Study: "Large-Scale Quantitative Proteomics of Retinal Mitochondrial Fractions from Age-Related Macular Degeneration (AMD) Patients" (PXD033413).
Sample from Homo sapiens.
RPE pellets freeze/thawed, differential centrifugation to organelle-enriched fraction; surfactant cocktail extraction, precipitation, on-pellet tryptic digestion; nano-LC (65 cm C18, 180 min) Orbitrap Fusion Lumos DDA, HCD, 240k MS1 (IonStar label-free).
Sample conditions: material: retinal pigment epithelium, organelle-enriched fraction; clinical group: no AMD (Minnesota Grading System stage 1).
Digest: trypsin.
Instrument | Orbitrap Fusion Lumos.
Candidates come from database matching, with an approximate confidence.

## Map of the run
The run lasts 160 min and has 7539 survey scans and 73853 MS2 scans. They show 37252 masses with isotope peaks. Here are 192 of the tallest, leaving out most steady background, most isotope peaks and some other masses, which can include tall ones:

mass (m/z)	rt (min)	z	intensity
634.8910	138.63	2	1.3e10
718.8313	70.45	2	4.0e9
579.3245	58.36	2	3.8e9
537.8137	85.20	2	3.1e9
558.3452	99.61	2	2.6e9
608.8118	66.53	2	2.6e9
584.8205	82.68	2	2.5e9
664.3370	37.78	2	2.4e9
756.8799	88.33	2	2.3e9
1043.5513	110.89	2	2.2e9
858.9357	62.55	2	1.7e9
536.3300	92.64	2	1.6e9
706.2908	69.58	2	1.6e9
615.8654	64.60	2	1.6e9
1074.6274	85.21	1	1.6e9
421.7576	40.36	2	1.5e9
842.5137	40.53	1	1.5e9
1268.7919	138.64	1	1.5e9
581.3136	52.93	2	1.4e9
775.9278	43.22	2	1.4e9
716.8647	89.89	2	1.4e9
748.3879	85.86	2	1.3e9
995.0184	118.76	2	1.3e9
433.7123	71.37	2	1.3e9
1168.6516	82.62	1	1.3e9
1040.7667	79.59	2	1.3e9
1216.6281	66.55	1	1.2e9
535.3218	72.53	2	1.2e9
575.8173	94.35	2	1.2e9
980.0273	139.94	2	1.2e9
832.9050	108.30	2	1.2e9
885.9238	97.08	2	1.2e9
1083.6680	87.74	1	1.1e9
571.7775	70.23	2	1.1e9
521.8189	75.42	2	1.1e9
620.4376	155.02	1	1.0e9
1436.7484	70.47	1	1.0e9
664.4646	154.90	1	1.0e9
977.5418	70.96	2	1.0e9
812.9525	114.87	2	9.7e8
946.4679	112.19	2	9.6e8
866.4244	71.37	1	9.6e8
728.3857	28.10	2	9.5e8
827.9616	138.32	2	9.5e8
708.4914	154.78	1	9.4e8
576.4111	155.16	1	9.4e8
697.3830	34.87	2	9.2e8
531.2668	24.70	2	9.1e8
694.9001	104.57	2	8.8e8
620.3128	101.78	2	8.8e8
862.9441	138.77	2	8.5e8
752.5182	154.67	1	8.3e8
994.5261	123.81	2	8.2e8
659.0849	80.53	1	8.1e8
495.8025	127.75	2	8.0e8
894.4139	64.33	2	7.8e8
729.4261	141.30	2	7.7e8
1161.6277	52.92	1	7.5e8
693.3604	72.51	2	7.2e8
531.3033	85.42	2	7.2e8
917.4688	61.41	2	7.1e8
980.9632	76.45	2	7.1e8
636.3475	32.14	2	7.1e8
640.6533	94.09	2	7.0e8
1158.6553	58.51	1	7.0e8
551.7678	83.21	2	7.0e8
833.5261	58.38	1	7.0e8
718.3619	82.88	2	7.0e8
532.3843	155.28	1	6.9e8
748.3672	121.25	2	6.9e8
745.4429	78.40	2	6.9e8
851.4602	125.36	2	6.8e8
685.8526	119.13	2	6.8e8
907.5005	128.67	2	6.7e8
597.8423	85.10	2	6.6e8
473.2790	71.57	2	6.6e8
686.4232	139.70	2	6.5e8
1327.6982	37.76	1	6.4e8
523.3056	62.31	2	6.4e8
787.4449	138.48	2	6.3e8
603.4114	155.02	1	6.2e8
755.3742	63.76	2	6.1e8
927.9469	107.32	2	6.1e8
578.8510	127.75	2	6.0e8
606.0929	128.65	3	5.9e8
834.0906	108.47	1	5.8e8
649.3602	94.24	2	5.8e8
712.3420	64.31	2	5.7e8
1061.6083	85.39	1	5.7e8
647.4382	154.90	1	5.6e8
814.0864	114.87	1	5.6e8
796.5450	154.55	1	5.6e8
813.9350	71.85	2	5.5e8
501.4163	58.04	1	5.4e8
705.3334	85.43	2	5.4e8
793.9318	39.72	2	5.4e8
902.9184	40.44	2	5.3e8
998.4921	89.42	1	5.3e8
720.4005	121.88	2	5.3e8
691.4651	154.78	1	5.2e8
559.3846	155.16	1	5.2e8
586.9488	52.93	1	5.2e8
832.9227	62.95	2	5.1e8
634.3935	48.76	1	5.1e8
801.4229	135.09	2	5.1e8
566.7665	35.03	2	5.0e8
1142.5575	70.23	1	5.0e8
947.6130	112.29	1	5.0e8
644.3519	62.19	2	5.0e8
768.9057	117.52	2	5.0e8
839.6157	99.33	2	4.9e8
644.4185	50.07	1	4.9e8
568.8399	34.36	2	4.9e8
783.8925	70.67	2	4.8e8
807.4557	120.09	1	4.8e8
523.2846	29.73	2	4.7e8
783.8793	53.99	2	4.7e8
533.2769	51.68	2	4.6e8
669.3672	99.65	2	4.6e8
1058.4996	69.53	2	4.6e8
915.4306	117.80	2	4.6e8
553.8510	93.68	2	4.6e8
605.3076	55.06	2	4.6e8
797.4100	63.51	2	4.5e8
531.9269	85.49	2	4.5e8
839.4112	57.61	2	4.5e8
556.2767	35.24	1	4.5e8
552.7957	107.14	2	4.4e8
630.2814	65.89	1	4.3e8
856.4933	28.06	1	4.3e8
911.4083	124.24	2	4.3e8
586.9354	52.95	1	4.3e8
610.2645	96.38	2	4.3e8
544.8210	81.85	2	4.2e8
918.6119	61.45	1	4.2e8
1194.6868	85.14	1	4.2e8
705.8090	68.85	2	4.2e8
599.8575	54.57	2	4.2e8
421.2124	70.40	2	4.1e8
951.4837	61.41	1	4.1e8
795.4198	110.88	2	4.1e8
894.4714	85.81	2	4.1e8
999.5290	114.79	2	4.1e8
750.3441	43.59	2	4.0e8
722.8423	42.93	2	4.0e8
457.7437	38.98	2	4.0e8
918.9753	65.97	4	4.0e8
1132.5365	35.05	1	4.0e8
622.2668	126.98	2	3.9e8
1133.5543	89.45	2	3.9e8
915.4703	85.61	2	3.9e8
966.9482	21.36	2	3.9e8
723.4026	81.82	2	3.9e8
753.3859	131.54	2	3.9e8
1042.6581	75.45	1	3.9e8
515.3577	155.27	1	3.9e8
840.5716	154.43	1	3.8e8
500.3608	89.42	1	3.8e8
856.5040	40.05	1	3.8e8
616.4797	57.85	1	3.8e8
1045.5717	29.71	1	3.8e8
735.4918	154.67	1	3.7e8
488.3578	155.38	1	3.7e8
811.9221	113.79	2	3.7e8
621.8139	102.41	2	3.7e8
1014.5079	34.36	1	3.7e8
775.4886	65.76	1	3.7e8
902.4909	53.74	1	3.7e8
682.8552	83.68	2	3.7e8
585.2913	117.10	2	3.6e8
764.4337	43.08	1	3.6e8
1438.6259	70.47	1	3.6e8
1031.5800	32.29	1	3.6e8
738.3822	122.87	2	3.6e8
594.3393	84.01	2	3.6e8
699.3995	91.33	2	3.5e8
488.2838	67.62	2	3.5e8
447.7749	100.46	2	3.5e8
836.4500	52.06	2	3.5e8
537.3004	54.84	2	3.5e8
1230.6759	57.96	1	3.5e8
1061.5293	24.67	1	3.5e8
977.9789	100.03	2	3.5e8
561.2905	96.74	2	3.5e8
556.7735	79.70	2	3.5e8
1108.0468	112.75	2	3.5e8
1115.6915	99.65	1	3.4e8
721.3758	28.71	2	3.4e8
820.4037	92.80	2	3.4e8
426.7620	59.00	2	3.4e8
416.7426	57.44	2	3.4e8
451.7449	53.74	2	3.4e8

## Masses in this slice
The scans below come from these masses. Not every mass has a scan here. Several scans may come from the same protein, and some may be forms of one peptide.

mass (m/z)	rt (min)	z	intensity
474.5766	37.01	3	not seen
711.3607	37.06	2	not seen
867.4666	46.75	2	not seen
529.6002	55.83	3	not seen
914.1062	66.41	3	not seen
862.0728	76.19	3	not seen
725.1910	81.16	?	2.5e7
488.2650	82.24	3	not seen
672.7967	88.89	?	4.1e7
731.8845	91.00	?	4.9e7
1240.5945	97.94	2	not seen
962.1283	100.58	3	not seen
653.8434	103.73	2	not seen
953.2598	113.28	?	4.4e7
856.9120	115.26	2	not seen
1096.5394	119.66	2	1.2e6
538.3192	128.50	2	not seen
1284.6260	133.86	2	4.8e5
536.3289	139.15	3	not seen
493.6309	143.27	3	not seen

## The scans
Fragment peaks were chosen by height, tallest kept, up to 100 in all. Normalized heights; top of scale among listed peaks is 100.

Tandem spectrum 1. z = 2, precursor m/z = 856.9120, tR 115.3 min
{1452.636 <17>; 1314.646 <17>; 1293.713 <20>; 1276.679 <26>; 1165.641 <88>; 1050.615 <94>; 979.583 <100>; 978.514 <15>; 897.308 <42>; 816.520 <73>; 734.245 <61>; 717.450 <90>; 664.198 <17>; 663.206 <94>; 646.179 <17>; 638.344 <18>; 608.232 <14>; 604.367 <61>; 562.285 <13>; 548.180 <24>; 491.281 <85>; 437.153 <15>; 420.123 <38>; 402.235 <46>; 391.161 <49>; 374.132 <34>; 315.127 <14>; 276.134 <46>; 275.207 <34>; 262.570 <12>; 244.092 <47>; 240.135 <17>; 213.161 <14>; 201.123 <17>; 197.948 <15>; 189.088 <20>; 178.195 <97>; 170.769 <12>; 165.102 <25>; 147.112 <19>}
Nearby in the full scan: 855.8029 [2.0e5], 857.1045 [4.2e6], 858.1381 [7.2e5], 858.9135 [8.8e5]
Assigned peaks: y1+ = 147.112 | int LS = 201.123 | int VL = 213.161 | int QD = 244.092 | y2+ = 275.207 | int FQ = 276.134 | int QDA = 315.127 | int FQD = 391.161 | b3+ = 420.123 | y4+ = 491.281 | b4+ = 548.180 | y5+ = 604.367 | y11-H2O++ = 638.344 | b5-NH3+ = 646.179 | b5+ = 663.206 | y6+ = 717.450 | b6+ = 734.245 | y7+ = 816.520 | b7+ = 897.308 | y8+ = 979.583 | y9+ = 1050.615 | y10+ = 1165.641 | y11-NH3+ = 1276.679 | y11+ = 1293.713
Best match: C[+39.9949]EFQDAYVLLSEKK
P(correct): 70%
Other contenders: none of these (prob. 30%)

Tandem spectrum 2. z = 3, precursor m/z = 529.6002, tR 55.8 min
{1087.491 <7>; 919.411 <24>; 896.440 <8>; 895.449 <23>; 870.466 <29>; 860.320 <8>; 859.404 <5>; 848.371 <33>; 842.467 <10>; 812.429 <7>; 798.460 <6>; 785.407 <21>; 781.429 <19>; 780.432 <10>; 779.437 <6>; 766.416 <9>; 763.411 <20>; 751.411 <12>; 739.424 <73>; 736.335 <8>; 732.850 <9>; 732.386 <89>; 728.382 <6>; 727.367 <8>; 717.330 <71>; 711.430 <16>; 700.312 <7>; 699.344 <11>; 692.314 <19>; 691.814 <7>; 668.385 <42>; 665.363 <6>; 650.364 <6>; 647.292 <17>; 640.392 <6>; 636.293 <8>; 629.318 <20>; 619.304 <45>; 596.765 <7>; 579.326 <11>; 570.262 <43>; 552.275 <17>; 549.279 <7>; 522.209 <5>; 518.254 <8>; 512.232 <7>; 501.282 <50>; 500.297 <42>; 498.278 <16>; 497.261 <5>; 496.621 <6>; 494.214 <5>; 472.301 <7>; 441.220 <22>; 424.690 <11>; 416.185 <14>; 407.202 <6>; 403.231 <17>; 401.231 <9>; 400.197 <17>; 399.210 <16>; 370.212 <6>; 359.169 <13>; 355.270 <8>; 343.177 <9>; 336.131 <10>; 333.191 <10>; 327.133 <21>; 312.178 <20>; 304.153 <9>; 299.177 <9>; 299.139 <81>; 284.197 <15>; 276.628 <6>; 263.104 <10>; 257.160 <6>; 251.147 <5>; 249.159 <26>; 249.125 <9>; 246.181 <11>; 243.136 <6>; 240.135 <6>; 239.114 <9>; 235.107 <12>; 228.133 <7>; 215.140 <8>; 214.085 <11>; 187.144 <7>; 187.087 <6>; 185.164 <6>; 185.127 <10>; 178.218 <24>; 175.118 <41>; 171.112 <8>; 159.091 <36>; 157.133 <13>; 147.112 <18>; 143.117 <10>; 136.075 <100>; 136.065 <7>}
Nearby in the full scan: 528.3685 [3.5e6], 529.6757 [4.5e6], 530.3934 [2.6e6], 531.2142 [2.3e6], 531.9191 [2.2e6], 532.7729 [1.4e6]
Assigned peaks: y1+ = 175.118 | int PAA = 240.135 | y4-H2O++ = 276.628 | b5++ = 299.177 | y2+ = 312.178 | y5++ = 359.169 | b7++ = 370.212 | b3+ = 401.231 | y6++ = 424.690 | y3+ = 441.220 | a4+ = 472.301 | b4+ = 500.297 | y4+ = 570.262 | a6+ = 640.392 | b6+ = 668.385 | a7+ = 711.430 | y5+ = 717.330 | b7+ = 739.424 | a8+ = 842.467 | y6+ = 848.371 | b8+ = 870.466 | y7+ = 919.411 | y9+ = 1087.491
Best match: RPFVPAAMFEEHR
P(correct): 99%

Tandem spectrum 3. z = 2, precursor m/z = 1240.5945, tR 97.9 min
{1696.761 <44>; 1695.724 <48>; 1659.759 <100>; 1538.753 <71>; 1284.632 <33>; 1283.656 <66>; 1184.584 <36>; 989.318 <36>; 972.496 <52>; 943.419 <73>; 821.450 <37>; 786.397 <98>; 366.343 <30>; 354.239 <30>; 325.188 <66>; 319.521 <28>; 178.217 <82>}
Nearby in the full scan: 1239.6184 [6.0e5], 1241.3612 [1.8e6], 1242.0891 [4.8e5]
Assigned peaks: int PVQ = 325.188 | y7+ = 821.450 | b10+ = 972.496 | b12+ = 1184.584 | b13+ = 1283.656 | b16+ = 1659.759
Best match: GAVTSEALKDPDVC[+57.0215]TDPVQLTTY
P(correct): 60%
Other contenders: none of these (prob. 40%)

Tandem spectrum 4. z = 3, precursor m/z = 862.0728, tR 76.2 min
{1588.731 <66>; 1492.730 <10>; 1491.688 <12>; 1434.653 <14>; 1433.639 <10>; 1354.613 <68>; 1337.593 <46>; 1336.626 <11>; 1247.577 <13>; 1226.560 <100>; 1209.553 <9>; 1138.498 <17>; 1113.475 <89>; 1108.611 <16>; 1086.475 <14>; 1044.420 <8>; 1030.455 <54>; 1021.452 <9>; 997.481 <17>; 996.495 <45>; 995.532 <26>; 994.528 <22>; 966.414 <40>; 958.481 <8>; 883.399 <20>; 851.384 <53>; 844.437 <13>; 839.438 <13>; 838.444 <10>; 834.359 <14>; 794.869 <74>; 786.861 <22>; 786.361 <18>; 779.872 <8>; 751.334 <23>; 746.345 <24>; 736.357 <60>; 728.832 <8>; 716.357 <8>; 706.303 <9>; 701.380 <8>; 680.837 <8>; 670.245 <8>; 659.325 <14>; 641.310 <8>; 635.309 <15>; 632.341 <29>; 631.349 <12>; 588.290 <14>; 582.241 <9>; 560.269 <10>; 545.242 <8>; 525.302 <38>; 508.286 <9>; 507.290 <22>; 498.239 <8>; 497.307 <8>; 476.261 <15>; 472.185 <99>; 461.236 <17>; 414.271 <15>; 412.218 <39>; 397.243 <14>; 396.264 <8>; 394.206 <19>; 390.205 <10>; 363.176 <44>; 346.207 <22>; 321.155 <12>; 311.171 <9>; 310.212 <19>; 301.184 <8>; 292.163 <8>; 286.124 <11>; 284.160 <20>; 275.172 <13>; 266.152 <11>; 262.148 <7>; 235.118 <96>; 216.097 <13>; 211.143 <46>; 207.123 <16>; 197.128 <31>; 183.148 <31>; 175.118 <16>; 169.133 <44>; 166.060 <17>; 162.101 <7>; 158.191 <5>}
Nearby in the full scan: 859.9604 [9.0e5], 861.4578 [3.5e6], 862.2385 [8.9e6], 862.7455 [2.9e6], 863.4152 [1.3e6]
Assigned peaks: int PV-CO = 169.133 | y1+ = 175.118 | a2+ = 183.148 | int PV = 197.128 | int PH-CO = 207.123 | b2+ = 211.143 | int SQ = 216.097 | int PH = 235.118 | y2+ = 262.148 | int PVS = 284.160 | int PGM = 286.124 | b3+ = 310.212 | int PHQ = 363.176 | y3+ = 390.205 | b4+ = 397.243 | int PVSQ = 412.218 | int PGMAD = 472.185 | int PHQL = 476.261 | a5+ = 497.307 | b5-H2O+ = 507.290 | b5+ = 525.302 | y6+ = 635.309 | y7+ = 736.357 | y13++ = 746.345 | y14-NH3++ = 786.361 | y14-NH3++ iso1 = 786.861 | y14++ = 794.869 | y8-NH3+ = 834.359 | y8+ = 851.384 | y9+ = 966.414 | y19-H2O++ = 1021.452 | y19++ = 1030.455 | y10+ = 1113.475 | y11+ = 1226.560 | y12-NH3+ = 1337.593 | y12+ = 1354.613 | y13+ = 1491.688 | y14+ = 1588.731
Best match: IPVSQPGMADPHQLFDDTSSAQSR
P(correct): 99%

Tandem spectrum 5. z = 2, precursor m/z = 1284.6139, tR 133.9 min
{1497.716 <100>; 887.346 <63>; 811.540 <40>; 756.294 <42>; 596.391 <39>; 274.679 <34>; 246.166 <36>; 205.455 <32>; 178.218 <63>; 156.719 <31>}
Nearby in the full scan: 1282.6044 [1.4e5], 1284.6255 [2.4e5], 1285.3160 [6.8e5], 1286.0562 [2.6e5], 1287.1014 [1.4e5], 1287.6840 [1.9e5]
Assigned peaks: b6+ = 756.294 | b7+ = 887.346 | b13+ = 1497.716
Best match: C[+57.0215]QTHQTMPVTSILPMDVSQNPLA
P(correct): 60%
Other contenders: none of these (prob. 40%)

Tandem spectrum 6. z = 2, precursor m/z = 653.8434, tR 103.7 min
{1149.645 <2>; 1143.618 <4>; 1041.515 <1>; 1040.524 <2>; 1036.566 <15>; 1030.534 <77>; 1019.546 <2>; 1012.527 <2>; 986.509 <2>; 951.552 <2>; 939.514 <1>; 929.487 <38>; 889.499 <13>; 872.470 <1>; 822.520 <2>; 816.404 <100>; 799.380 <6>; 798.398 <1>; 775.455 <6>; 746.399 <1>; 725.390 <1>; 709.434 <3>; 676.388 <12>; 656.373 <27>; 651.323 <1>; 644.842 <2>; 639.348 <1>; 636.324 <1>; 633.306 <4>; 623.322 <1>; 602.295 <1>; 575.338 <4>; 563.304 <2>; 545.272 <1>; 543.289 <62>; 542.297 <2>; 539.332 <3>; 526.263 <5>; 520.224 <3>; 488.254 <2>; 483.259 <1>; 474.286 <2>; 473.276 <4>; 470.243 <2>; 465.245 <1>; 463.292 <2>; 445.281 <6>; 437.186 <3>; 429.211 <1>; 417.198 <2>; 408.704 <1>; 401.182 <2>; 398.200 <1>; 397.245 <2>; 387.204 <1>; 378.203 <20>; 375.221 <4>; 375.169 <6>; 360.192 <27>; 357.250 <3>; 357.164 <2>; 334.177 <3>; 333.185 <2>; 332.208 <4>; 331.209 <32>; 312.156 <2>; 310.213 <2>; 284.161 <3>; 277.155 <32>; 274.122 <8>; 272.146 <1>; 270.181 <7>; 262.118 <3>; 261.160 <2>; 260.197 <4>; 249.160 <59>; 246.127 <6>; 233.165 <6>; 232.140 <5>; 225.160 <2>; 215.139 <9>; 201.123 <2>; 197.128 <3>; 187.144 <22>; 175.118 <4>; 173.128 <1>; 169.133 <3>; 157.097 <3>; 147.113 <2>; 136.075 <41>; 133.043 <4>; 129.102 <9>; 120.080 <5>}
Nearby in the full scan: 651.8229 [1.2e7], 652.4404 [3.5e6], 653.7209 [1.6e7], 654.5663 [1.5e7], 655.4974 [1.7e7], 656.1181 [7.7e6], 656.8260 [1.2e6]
Assigned peaks: C(cam) immonium = 133.043 | Y immonium = 136.075 | y1+ = 175.118 | int LT-CO = 187.144 | int LT-H2O = 197.128 | int LT = 215.139 | y2+ = 232.140 | int IC[+57.0215]-CO = 246.127 | a2+ = 249.160 | y5++ = 272.146 | int IC[+57.0215] = 274.122 | b2+ = 277.155 | int PDV = 312.156 | y3+ = 331.209 | b3-H2O+ = 360.192 | int TIC[+57.0215] = 375.169 | b3+ = 378.203 | int IC[+57.0215]L = 387.204 | y7++ = 408.704 | y4-NH3+ = 429.211 | y8++ = 465.245 | b4-H2O+ = 473.276 | int LTIC[+57.0215] = 488.254 | y5-NH3+ = 526.263 | y5+ = 543.289 | y10-H2O++ = 563.304 | a5+ = 623.322 | b5-H2O+ = 633.306 | y6-NH3+ = 639.348 | precursor-H2O++ = 644.842 | b5+ = 651.323 | y6+ = 656.373 | y7-H2O+ = 798.398 | y7-NH3+ = 799.380 | y7+ = 816.404 | y8+ = 929.487 | y9-H2O+ = 1012.527 | y9+ = 1030.534 | y10+ = 1143.618
Best match: YLTIC[+57.0215]LPDVGR
P(correct): 99%
Apparently also in the isolation window: GVIFNVTTVDLK (2+), giving y1+ = 147.113 | b2+ = 157.097 | y2+ = 260.197 | b3+ = 270.181 | y3+ = 375.221 | y5+ = 575.338 | y6+ = 676.388 | y7+ = 775.455 | y8+ = 889.499 | y9+ = 1036.566 | y10+ = 1149.645

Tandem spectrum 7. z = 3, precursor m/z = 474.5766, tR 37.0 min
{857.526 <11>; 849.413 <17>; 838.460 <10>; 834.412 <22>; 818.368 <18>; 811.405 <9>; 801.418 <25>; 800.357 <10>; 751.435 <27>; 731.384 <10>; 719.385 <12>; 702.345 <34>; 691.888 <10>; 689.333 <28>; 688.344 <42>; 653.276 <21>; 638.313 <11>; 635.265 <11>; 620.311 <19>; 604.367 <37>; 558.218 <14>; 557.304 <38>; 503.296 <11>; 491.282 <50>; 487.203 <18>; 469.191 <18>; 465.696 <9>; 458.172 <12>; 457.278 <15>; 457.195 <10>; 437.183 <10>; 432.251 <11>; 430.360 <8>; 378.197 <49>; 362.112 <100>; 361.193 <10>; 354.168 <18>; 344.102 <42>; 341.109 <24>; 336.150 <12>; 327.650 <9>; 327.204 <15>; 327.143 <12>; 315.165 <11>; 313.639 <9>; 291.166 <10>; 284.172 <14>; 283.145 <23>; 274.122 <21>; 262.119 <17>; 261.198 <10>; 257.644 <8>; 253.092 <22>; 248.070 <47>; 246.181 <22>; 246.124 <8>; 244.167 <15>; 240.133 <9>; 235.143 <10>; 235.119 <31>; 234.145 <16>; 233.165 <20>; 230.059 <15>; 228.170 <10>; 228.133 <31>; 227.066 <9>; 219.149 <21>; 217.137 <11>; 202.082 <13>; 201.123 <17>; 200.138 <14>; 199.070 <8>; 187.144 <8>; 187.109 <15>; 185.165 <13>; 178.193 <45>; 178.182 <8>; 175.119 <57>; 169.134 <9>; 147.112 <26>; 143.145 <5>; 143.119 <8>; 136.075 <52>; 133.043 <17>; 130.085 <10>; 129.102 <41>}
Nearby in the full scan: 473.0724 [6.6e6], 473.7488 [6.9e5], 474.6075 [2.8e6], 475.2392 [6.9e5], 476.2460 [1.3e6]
Assigned peaks: y1-H2O+ = 129.102 | y1-NH3+ = 130.085 | y1+ = 147.112 | y2+ = 234.145 | b2+ = 235.119 | y3+ = 291.166 | b6-H2O++ = 327.143 | b6++ = 336.150 | b3-H2O+ = 354.168 | y4+ = 378.197 | b4-H2O+ = 469.191 | b4+ = 487.203 | y5+ = 491.282 | y6+ = 604.367 | b12++ = 638.313 | b6-H2O+ = 653.276 | y7+ = 751.435 | y8+ = 838.460
Best match: HPHDPSFLLSGSK
P(correct): 99%

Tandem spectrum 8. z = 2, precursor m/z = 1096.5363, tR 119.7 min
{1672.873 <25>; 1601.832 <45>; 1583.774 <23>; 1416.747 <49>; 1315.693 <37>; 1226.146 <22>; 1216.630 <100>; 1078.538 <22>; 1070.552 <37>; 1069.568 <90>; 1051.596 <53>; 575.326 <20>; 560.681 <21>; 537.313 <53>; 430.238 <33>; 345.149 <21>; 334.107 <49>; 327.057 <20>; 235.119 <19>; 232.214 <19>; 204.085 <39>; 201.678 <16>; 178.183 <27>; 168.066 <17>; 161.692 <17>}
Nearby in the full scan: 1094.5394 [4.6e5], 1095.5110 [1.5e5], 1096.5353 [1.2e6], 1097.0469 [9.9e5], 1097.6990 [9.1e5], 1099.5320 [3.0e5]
Assigned peaks: b3+ = 334.107 | y3+ = 430.238 | y10+ = 1069.568 | y11+ = 1216.630 | y12+ = 1315.693 | y13+ = 1416.747 | y16+ = 1601.832 | y17+ = 1672.873
Best match: MSDVSAGGATVFPEVGASVWPK
P(correct): 90%

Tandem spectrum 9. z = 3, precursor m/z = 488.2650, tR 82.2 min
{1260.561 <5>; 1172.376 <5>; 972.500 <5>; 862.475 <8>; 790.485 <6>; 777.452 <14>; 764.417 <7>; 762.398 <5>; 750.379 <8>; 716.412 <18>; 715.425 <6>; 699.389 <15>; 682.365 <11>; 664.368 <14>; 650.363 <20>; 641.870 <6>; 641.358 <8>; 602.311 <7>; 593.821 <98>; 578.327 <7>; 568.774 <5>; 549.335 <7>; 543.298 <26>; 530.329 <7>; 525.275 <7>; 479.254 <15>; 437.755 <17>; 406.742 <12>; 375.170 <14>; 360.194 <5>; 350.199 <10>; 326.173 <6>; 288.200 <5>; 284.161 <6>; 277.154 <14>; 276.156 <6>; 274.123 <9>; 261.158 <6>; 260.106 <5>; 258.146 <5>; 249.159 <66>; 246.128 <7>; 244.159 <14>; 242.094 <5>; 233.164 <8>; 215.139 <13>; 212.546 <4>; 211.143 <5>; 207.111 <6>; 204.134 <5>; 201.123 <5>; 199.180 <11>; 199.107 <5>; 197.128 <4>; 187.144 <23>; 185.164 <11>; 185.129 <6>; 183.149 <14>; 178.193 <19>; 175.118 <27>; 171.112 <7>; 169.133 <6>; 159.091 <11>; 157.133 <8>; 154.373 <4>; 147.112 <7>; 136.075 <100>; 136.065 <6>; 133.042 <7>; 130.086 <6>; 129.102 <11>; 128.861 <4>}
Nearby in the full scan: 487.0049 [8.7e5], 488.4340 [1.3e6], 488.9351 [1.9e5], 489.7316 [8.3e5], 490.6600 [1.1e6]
Compared with scan 6, the neutral mass is about 156.10 Da heavier. Shared peaks include that scan's b2+ and y1+. Shifted by that mass, divided by the ion's charge: scan 6's y5+ to 699.389 (y6+ here), y5++ to 350.199 (y6++ here), y7+ to 972.500 (y8+ here), y8++ to 543.298 (y9++ here).
Assigned peaks: C(cam) immonium = 133.042 | Y immonium = 136.075 | y1+ = 175.118 | int LP-CO = 183.149 | int LT-CO = 187.144 | int LT-H2O = 197.128 | int LP = 211.143 | int LT = 215.139 | y4++ = 244.159 | int IC[+57.0215]-CO = 246.128 | a2+ = 249.159 | int IC[+57.0215] = 274.123 | b2+ = 277.154 | int LPD = 326.173 | y6++ = 350.199 | b3-H2O+ = 360.194 | int TIC[+57.0215] = 375.170 | y7++ = 406.742 | int PDVGR = 525.275 | y9++ = 543.298 | y10++ = 593.821 | y11-H2O++ = 641.358 | y11++ = 650.363 | y6-NH3+ = 682.365 | y6+ = 699.389 | y8+ = 972.500
Best match: YLTIC[+57.0215]LPDVGRR
P(correct): 99%

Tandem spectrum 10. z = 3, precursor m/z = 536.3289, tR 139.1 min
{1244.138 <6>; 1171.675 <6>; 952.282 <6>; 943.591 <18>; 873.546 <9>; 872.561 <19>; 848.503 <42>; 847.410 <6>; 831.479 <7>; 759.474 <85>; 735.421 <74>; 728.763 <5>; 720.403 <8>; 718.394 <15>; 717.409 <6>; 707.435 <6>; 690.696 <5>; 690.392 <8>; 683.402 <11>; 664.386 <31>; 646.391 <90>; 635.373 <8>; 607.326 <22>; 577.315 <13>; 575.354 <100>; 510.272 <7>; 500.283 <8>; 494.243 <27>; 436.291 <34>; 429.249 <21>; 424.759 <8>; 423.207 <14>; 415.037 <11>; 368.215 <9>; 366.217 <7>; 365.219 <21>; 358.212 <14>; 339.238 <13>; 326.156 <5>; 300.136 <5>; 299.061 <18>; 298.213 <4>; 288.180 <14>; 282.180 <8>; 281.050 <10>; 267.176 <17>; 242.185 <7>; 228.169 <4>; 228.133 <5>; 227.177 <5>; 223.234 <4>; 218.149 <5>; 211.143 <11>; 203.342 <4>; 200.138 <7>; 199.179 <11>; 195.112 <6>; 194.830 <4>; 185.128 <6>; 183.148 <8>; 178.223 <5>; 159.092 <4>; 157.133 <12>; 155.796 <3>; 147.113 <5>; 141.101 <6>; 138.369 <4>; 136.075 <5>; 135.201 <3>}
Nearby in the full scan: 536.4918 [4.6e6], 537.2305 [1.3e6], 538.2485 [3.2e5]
Assigned peaks: y1+ = 147.113 | int AI-CO = 157.133 | int IP-CO = 183.148 | int AI = 185.128 | int PP = 195.112 | int II-CO = 199.179 | y2-H2O+ = 200.138 | int IP = 211.143 | y2+ = 218.149 | int II = 227.177 | b2+ = 242.185 | b5++ = 267.176 | int IAP = 282.180 | y5++ = 288.180 | int AII = 298.213 | int PMA = 300.136 | int PPM = 326.156 | b3+ = 339.238 | int PLF = 358.212 | y3+ = 365.219 | b7++ = 368.215 | int PPPM = 423.207 | b8++ = 424.759 | int MAII = 429.249 | b4+ = 436.291 | int PPPMA = 494.243 | int PPMAI = 510.272 | y5+ = 575.354 | int PPPMAI = 607.326 | y6+ = 646.391 | b6+ = 664.386 | y13++ = 683.402 | b7-H2O+ = 717.409 | b7-NH3+ = 718.394 | b7+ = 735.421 | y7+ = 759.474 | b8-NH3+ = 831.479 | b8+ = 848.503 | y8+ = 872.561 | y9+ = 943.591 | y11+ = 1171.675
Best match: KIPPPMAIIAPLFAK
P(correct): 99%

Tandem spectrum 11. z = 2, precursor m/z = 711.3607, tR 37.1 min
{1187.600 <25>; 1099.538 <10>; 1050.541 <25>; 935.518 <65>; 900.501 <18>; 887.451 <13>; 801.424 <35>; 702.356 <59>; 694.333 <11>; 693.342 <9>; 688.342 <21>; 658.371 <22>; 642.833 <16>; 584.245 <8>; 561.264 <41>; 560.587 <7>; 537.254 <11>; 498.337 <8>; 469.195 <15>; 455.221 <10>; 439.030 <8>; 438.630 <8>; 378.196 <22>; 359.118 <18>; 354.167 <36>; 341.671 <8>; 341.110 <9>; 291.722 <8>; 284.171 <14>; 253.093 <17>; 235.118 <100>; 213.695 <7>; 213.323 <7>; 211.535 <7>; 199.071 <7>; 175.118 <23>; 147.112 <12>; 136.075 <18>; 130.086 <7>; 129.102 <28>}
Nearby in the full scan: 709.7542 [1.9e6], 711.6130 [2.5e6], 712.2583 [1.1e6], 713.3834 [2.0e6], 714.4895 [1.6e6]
The same neutral mass as scan 7, in a different charge state and at about the same time. Recurring here: that scan's b2+, y1+ and y4+.
Assigned peaks: y1-H2O+ = 129.102 | y1-NH3+ = 130.086 | y1+ = 147.112 | b2+ = 235.118 | int HD = 253.093 | b3-H2O+ = 354.167 | y4+ = 378.196 | b4-H2O+ = 469.195 | y12++ = 642.833 | precursor-H2O++ = 702.356 | y9+ = 935.518 | y10+ = 1050.541 | y11+ = 1187.600
Best match: HPHDPSFLLSGSK
P(correct): 99%

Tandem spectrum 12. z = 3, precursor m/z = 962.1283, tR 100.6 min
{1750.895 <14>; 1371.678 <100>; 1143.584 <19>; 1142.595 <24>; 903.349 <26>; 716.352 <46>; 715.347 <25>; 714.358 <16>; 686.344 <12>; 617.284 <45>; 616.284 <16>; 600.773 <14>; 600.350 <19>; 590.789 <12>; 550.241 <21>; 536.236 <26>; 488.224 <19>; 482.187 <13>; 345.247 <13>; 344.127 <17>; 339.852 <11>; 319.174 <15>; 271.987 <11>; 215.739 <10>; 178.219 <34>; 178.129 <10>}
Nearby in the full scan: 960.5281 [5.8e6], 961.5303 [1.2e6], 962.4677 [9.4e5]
Assigned peaks: y3+ = 319.174 | int PMD = 344.127 | b9++ = 550.241 | y6+ = 600.350 | y13++ = 686.344 | b7+ = 903.349 | y11+ = 1143.584 | y13+ = 1371.678
Best match: C[+57.0215]QTHQTM[+15.9949]PVTSILPMDVSQNPLASGR
P(correct): 60%
Other contenders: none of these (prob. 40%)

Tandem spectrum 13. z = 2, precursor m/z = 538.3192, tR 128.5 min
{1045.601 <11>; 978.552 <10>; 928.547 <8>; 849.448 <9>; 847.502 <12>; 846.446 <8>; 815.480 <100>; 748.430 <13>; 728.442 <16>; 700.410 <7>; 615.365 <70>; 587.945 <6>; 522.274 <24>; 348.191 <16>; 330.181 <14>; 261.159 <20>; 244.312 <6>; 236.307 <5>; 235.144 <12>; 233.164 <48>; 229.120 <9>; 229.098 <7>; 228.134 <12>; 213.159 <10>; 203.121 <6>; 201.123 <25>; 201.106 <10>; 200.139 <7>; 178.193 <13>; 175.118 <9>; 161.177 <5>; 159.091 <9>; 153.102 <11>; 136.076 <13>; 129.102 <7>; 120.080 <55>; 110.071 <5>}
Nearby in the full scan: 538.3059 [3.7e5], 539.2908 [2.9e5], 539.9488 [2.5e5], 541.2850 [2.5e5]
Assigned peaks: F immonium = 120.080 | y1+ = 175.118 | int PM-CO = 201.106 | int LS = 201.123 | int LV = 213.159 | int PM = 229.098 | a2+ = 233.164 | b2+ = 261.159 | b3-H2O+ = 330.181 | b3+ = 348.191 | y5+ = 615.365 | y6+ = 728.442 | y7+ = 815.480
Best match: FLSLPMLVR
P(correct): 99%

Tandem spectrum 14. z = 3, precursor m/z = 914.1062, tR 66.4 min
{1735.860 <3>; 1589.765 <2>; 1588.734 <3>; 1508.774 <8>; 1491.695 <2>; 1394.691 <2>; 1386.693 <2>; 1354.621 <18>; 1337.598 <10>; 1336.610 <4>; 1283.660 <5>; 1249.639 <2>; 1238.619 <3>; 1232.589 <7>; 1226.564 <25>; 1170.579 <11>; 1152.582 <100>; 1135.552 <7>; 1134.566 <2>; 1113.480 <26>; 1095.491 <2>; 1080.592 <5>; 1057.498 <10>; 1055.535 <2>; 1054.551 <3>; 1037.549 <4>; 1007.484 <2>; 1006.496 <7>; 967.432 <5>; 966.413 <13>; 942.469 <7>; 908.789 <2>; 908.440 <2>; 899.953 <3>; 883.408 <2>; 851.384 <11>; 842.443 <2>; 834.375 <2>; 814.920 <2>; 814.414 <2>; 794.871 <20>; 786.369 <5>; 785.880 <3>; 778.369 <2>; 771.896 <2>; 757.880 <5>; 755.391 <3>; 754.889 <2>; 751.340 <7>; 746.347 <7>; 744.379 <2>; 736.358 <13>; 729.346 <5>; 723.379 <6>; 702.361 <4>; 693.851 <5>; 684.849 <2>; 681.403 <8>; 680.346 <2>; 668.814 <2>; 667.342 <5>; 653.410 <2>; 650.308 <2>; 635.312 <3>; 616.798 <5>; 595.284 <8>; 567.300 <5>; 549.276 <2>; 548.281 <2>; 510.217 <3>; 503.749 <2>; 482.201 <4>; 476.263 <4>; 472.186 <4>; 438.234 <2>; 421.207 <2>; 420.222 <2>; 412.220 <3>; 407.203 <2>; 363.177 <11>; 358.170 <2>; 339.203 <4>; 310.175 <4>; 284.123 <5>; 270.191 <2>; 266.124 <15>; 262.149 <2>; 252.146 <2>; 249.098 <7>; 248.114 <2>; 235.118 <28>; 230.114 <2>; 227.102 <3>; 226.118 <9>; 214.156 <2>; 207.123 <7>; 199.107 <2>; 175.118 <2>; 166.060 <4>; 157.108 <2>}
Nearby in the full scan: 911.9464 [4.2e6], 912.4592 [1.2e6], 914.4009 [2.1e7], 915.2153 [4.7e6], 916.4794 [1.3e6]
Relative to scan 4, the neutral mass is about 156.10 Da heavier. The peaks in common include scan 4's y9+, y10+, y11+, y12+, y13+, y13++, y14+ and y14++. Moved by the same mass: that scan's b5+ to 681.403 (b6+ here).
Assigned peaks: y1-H2O+ = 157.108 | y1+ = 175.118 | int PH-CO = 207.123 | int QP = 226.118 | int PH = 235.118 | y2+ = 262.149 | int HQ = 266.124 | b2+ = 270.191 | int ADP = 284.123 | int PHQ = 363.177 | int PVSQ = 412.220 | int PGMAD = 472.186 | int PHQL = 476.263 | y5+ = 548.281 | y6+ = 635.312 | a6+ = 653.410 | y12-H2O++ = 668.814 | b6+ = 681.403 | b13-H2O++ = 684.849 | b13++ = 693.851 | y7+ = 736.358 | y13++ = 746.347 | b14++ = 757.880 | y14++ = 794.871 | b15++ = 814.414 | b15++ iso1 = 814.920 | y8+ = 851.384 | precursor-NH3+++ = 908.440 | y9+ = 966.413 | b10+ = 1037.549 | y10+ = 1113.480 | b11-H2O+ = 1134.566 | b11-NH3+ = 1135.552 | b11+ = 1152.582 | y11+ = 1226.564 | b12+ = 1249.639 | y12-H2O+ = 1336.610 | y12-NH3+ = 1337.598 | y12+ = 1354.621 | b13+ = 1386.693 | y13+ = 1491.695 | y14+ = 1588.734
Best match: RIPVSQPGMADPHQLFDDTSSAQSR
P(correct): 99%

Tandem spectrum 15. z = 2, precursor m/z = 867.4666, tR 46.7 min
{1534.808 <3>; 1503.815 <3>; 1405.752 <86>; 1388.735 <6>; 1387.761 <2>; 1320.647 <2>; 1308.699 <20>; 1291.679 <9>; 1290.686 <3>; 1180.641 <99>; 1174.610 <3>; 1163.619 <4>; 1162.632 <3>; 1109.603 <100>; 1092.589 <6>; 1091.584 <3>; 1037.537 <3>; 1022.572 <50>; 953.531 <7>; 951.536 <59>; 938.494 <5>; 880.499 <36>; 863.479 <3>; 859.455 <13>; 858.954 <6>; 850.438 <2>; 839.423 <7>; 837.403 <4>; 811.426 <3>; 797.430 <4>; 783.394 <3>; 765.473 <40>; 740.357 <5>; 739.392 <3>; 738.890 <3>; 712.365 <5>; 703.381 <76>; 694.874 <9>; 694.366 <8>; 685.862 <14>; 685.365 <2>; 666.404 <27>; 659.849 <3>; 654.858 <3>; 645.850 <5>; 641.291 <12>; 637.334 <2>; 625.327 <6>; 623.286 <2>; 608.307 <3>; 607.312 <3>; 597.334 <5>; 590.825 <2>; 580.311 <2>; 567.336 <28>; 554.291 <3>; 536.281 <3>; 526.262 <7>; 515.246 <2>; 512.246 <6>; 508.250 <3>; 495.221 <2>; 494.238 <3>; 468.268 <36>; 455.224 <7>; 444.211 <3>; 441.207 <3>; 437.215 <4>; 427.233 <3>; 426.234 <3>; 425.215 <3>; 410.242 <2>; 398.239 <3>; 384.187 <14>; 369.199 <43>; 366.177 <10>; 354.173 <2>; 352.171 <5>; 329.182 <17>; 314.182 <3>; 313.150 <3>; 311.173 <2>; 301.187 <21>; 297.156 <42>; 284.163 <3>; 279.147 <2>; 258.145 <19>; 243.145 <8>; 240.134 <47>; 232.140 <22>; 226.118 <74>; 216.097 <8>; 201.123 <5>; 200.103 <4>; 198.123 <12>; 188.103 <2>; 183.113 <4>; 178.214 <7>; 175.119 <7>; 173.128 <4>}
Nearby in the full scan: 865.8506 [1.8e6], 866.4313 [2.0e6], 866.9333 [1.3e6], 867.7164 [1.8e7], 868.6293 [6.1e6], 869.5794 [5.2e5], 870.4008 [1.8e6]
Assigned peaks: a2+ = 173.128 | y1+ = 175.119 | b2-H2O+ = 183.113 | int PQ-CO = 198.123 | int QA = 200.103 | b2+ = 201.123 | int SGA = 216.097 | int PQ = 226.118 | y2+ = 232.140 | b3-H2O+ = 240.134 | b3+ = 258.145 | int APQ = 297.156 | a4+ = 301.187 | b4-H2O+ = 311.173 | int SGAP = 313.150 | b4+ = 329.182 | y3-NH3+ = 352.171 | y3+ = 369.199 | int PQAS = 384.187 | a5+ = 398.239 | b5+ = 426.234 | int PQASA = 455.224 | y4+ = 468.268 | int PQASAA = 526.262 | b6-H2O+ = 536.281 | b6+ = 554.291 | y5+ = 567.336 | y12++ = 590.825 | a7+ = 597.334 | b7-NH3+ = 608.307 | b7+ = 625.327 | y13-H2O++ = 645.850 | y13++ = 654.858 | y6+ = 666.404 | y14++ = 703.381 | b8+ = 712.365 | y7+ = 765.473 | b9+ = 783.394 | b10-NH3+ = 837.403 | precursor-NH3++ = 858.954 | y8-NH3+ = 863.479 | y8+ = 880.499 | y9+ = 951.536 | y10+ = 1022.572 | y11+ = 1109.603 | y12-H2O+ = 1162.632 | y12-NH3+ = 1163.619 | y12+ = 1180.641 | y13-H2O+ = 1290.686 | y13-NH3+ = 1291.679 | y13+ = 1308.699 | y14-NH3+ = 1388.735 | y14+ = 1405.752
Best match: LSGAPQASAADVVVVHGR
P(correct): 99%

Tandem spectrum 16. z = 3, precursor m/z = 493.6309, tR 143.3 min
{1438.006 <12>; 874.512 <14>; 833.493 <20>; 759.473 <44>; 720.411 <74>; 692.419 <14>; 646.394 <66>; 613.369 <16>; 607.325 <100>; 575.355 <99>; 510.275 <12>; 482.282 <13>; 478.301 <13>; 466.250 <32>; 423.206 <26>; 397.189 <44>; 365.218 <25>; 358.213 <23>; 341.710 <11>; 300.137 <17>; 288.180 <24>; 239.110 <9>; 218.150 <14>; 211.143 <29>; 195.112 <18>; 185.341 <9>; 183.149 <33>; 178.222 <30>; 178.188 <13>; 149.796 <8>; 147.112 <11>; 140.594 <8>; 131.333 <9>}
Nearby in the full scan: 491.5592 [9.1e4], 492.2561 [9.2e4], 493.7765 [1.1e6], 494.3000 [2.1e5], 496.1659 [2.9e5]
Relative to scan 10, the neutral mass is about 128.09 Da lighter. The peaks in common include that scan's y1+, y2+, y3+, y5+, y5++, y6+ and y7+. Moved by the same mass: scan 10's b3+ to 211.143 (b2+ here), b7+ to 607.325 (b6+ here), b8+ to 720.411 (b7+ here).
Assigned peaks: y1+ = 147.112 | a2+ = 183.149 | int PP = 195.112 | b2+ = 211.143 | y2+ = 218.150 | y5++ = 288.180 | int PMA = 300.137 | int PLF = 358.213 | y3+ = 365.218 | int PPMA = 397.189 | int PPPM = 423.206 | y4+ = 478.301 | int PPMAI = 510.275 | y5+ = 575.355 | b6+ = 607.325 | y6+ = 646.394 | a7+ = 692.419 | b7+ = 720.411 | y7+ = 759.473 | b8+ = 833.493
Best match: IPPPMAIIAPLFAK
P(correct): 99%

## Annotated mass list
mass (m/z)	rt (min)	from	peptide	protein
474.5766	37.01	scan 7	HPHDPSFLLSGSK	WDR24
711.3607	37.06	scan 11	HPHDPSFLLSGSK	WDR24
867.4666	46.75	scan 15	LSGAPQASAADVVVVHGR	ACAA1
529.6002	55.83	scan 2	RPFVPAAMFEEHR	WDR24
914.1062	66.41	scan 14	RIPVSQPGMADPHQLFDDTSSAQSR	YIF1B
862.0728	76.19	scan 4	IPVSQPGMADPHQLFDDTSSAQSR	YIF1B
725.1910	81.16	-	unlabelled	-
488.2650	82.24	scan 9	YLTIC[+57.0215]LPDVGRR	RRH
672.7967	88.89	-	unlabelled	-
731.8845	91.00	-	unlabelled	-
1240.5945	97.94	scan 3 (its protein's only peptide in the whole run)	GAVTSEALKDPDVC[+57.0215]TDPVQLTTY (uncertain)	MRPL54, if the peptide is right (rests on one peptide)
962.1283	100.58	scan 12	C[+57.0215]QTHQTM[+15.9949]PVTSILPMDVSQNPLASGR (uncertain)	RRH, if the peptide is right
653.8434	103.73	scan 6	YLTIC[+57.0215]LPDVGR	RRH
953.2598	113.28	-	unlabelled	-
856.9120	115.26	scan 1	C[+39.9949]EFQDAYVLLSEKK (uncertain)	HSPD1, if the peptide is right
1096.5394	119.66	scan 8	MSDVSAGGATVFPEVGASVWPK	P4HA1
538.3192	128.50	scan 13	FLSLPMLVR	PEX26
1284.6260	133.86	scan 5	C[+57.0215]QTHQTMPVTSILPMDVSQNPLA (uncertain)	RRH, if the peptide is right
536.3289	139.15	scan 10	KIPPPMAIIAPLFAK	RRH
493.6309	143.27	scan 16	IPPPMAIIAPLFAK	RRH

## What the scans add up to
- Scans 2, 7 and 11: 2 peptides of GATOR2 complex protein WDR24 (WDR24, Q96S15). These scans cover residues 285-297 and 307-319 of its 790 residues.
- Scans 4 and 14: 2 peptides of Protein YIF1B (YIF1B, Q5BJH7). These scans cover residues 24-48 of its 314 residues.
- Scans 6, 9, 10 and 16: 4 peptides of Visual pigment-like receptor peropsin (RRH, O14718). These scans cover residues 124-135 and 270-284 of its 337 residues. Scans 5 and 12 may belong here too.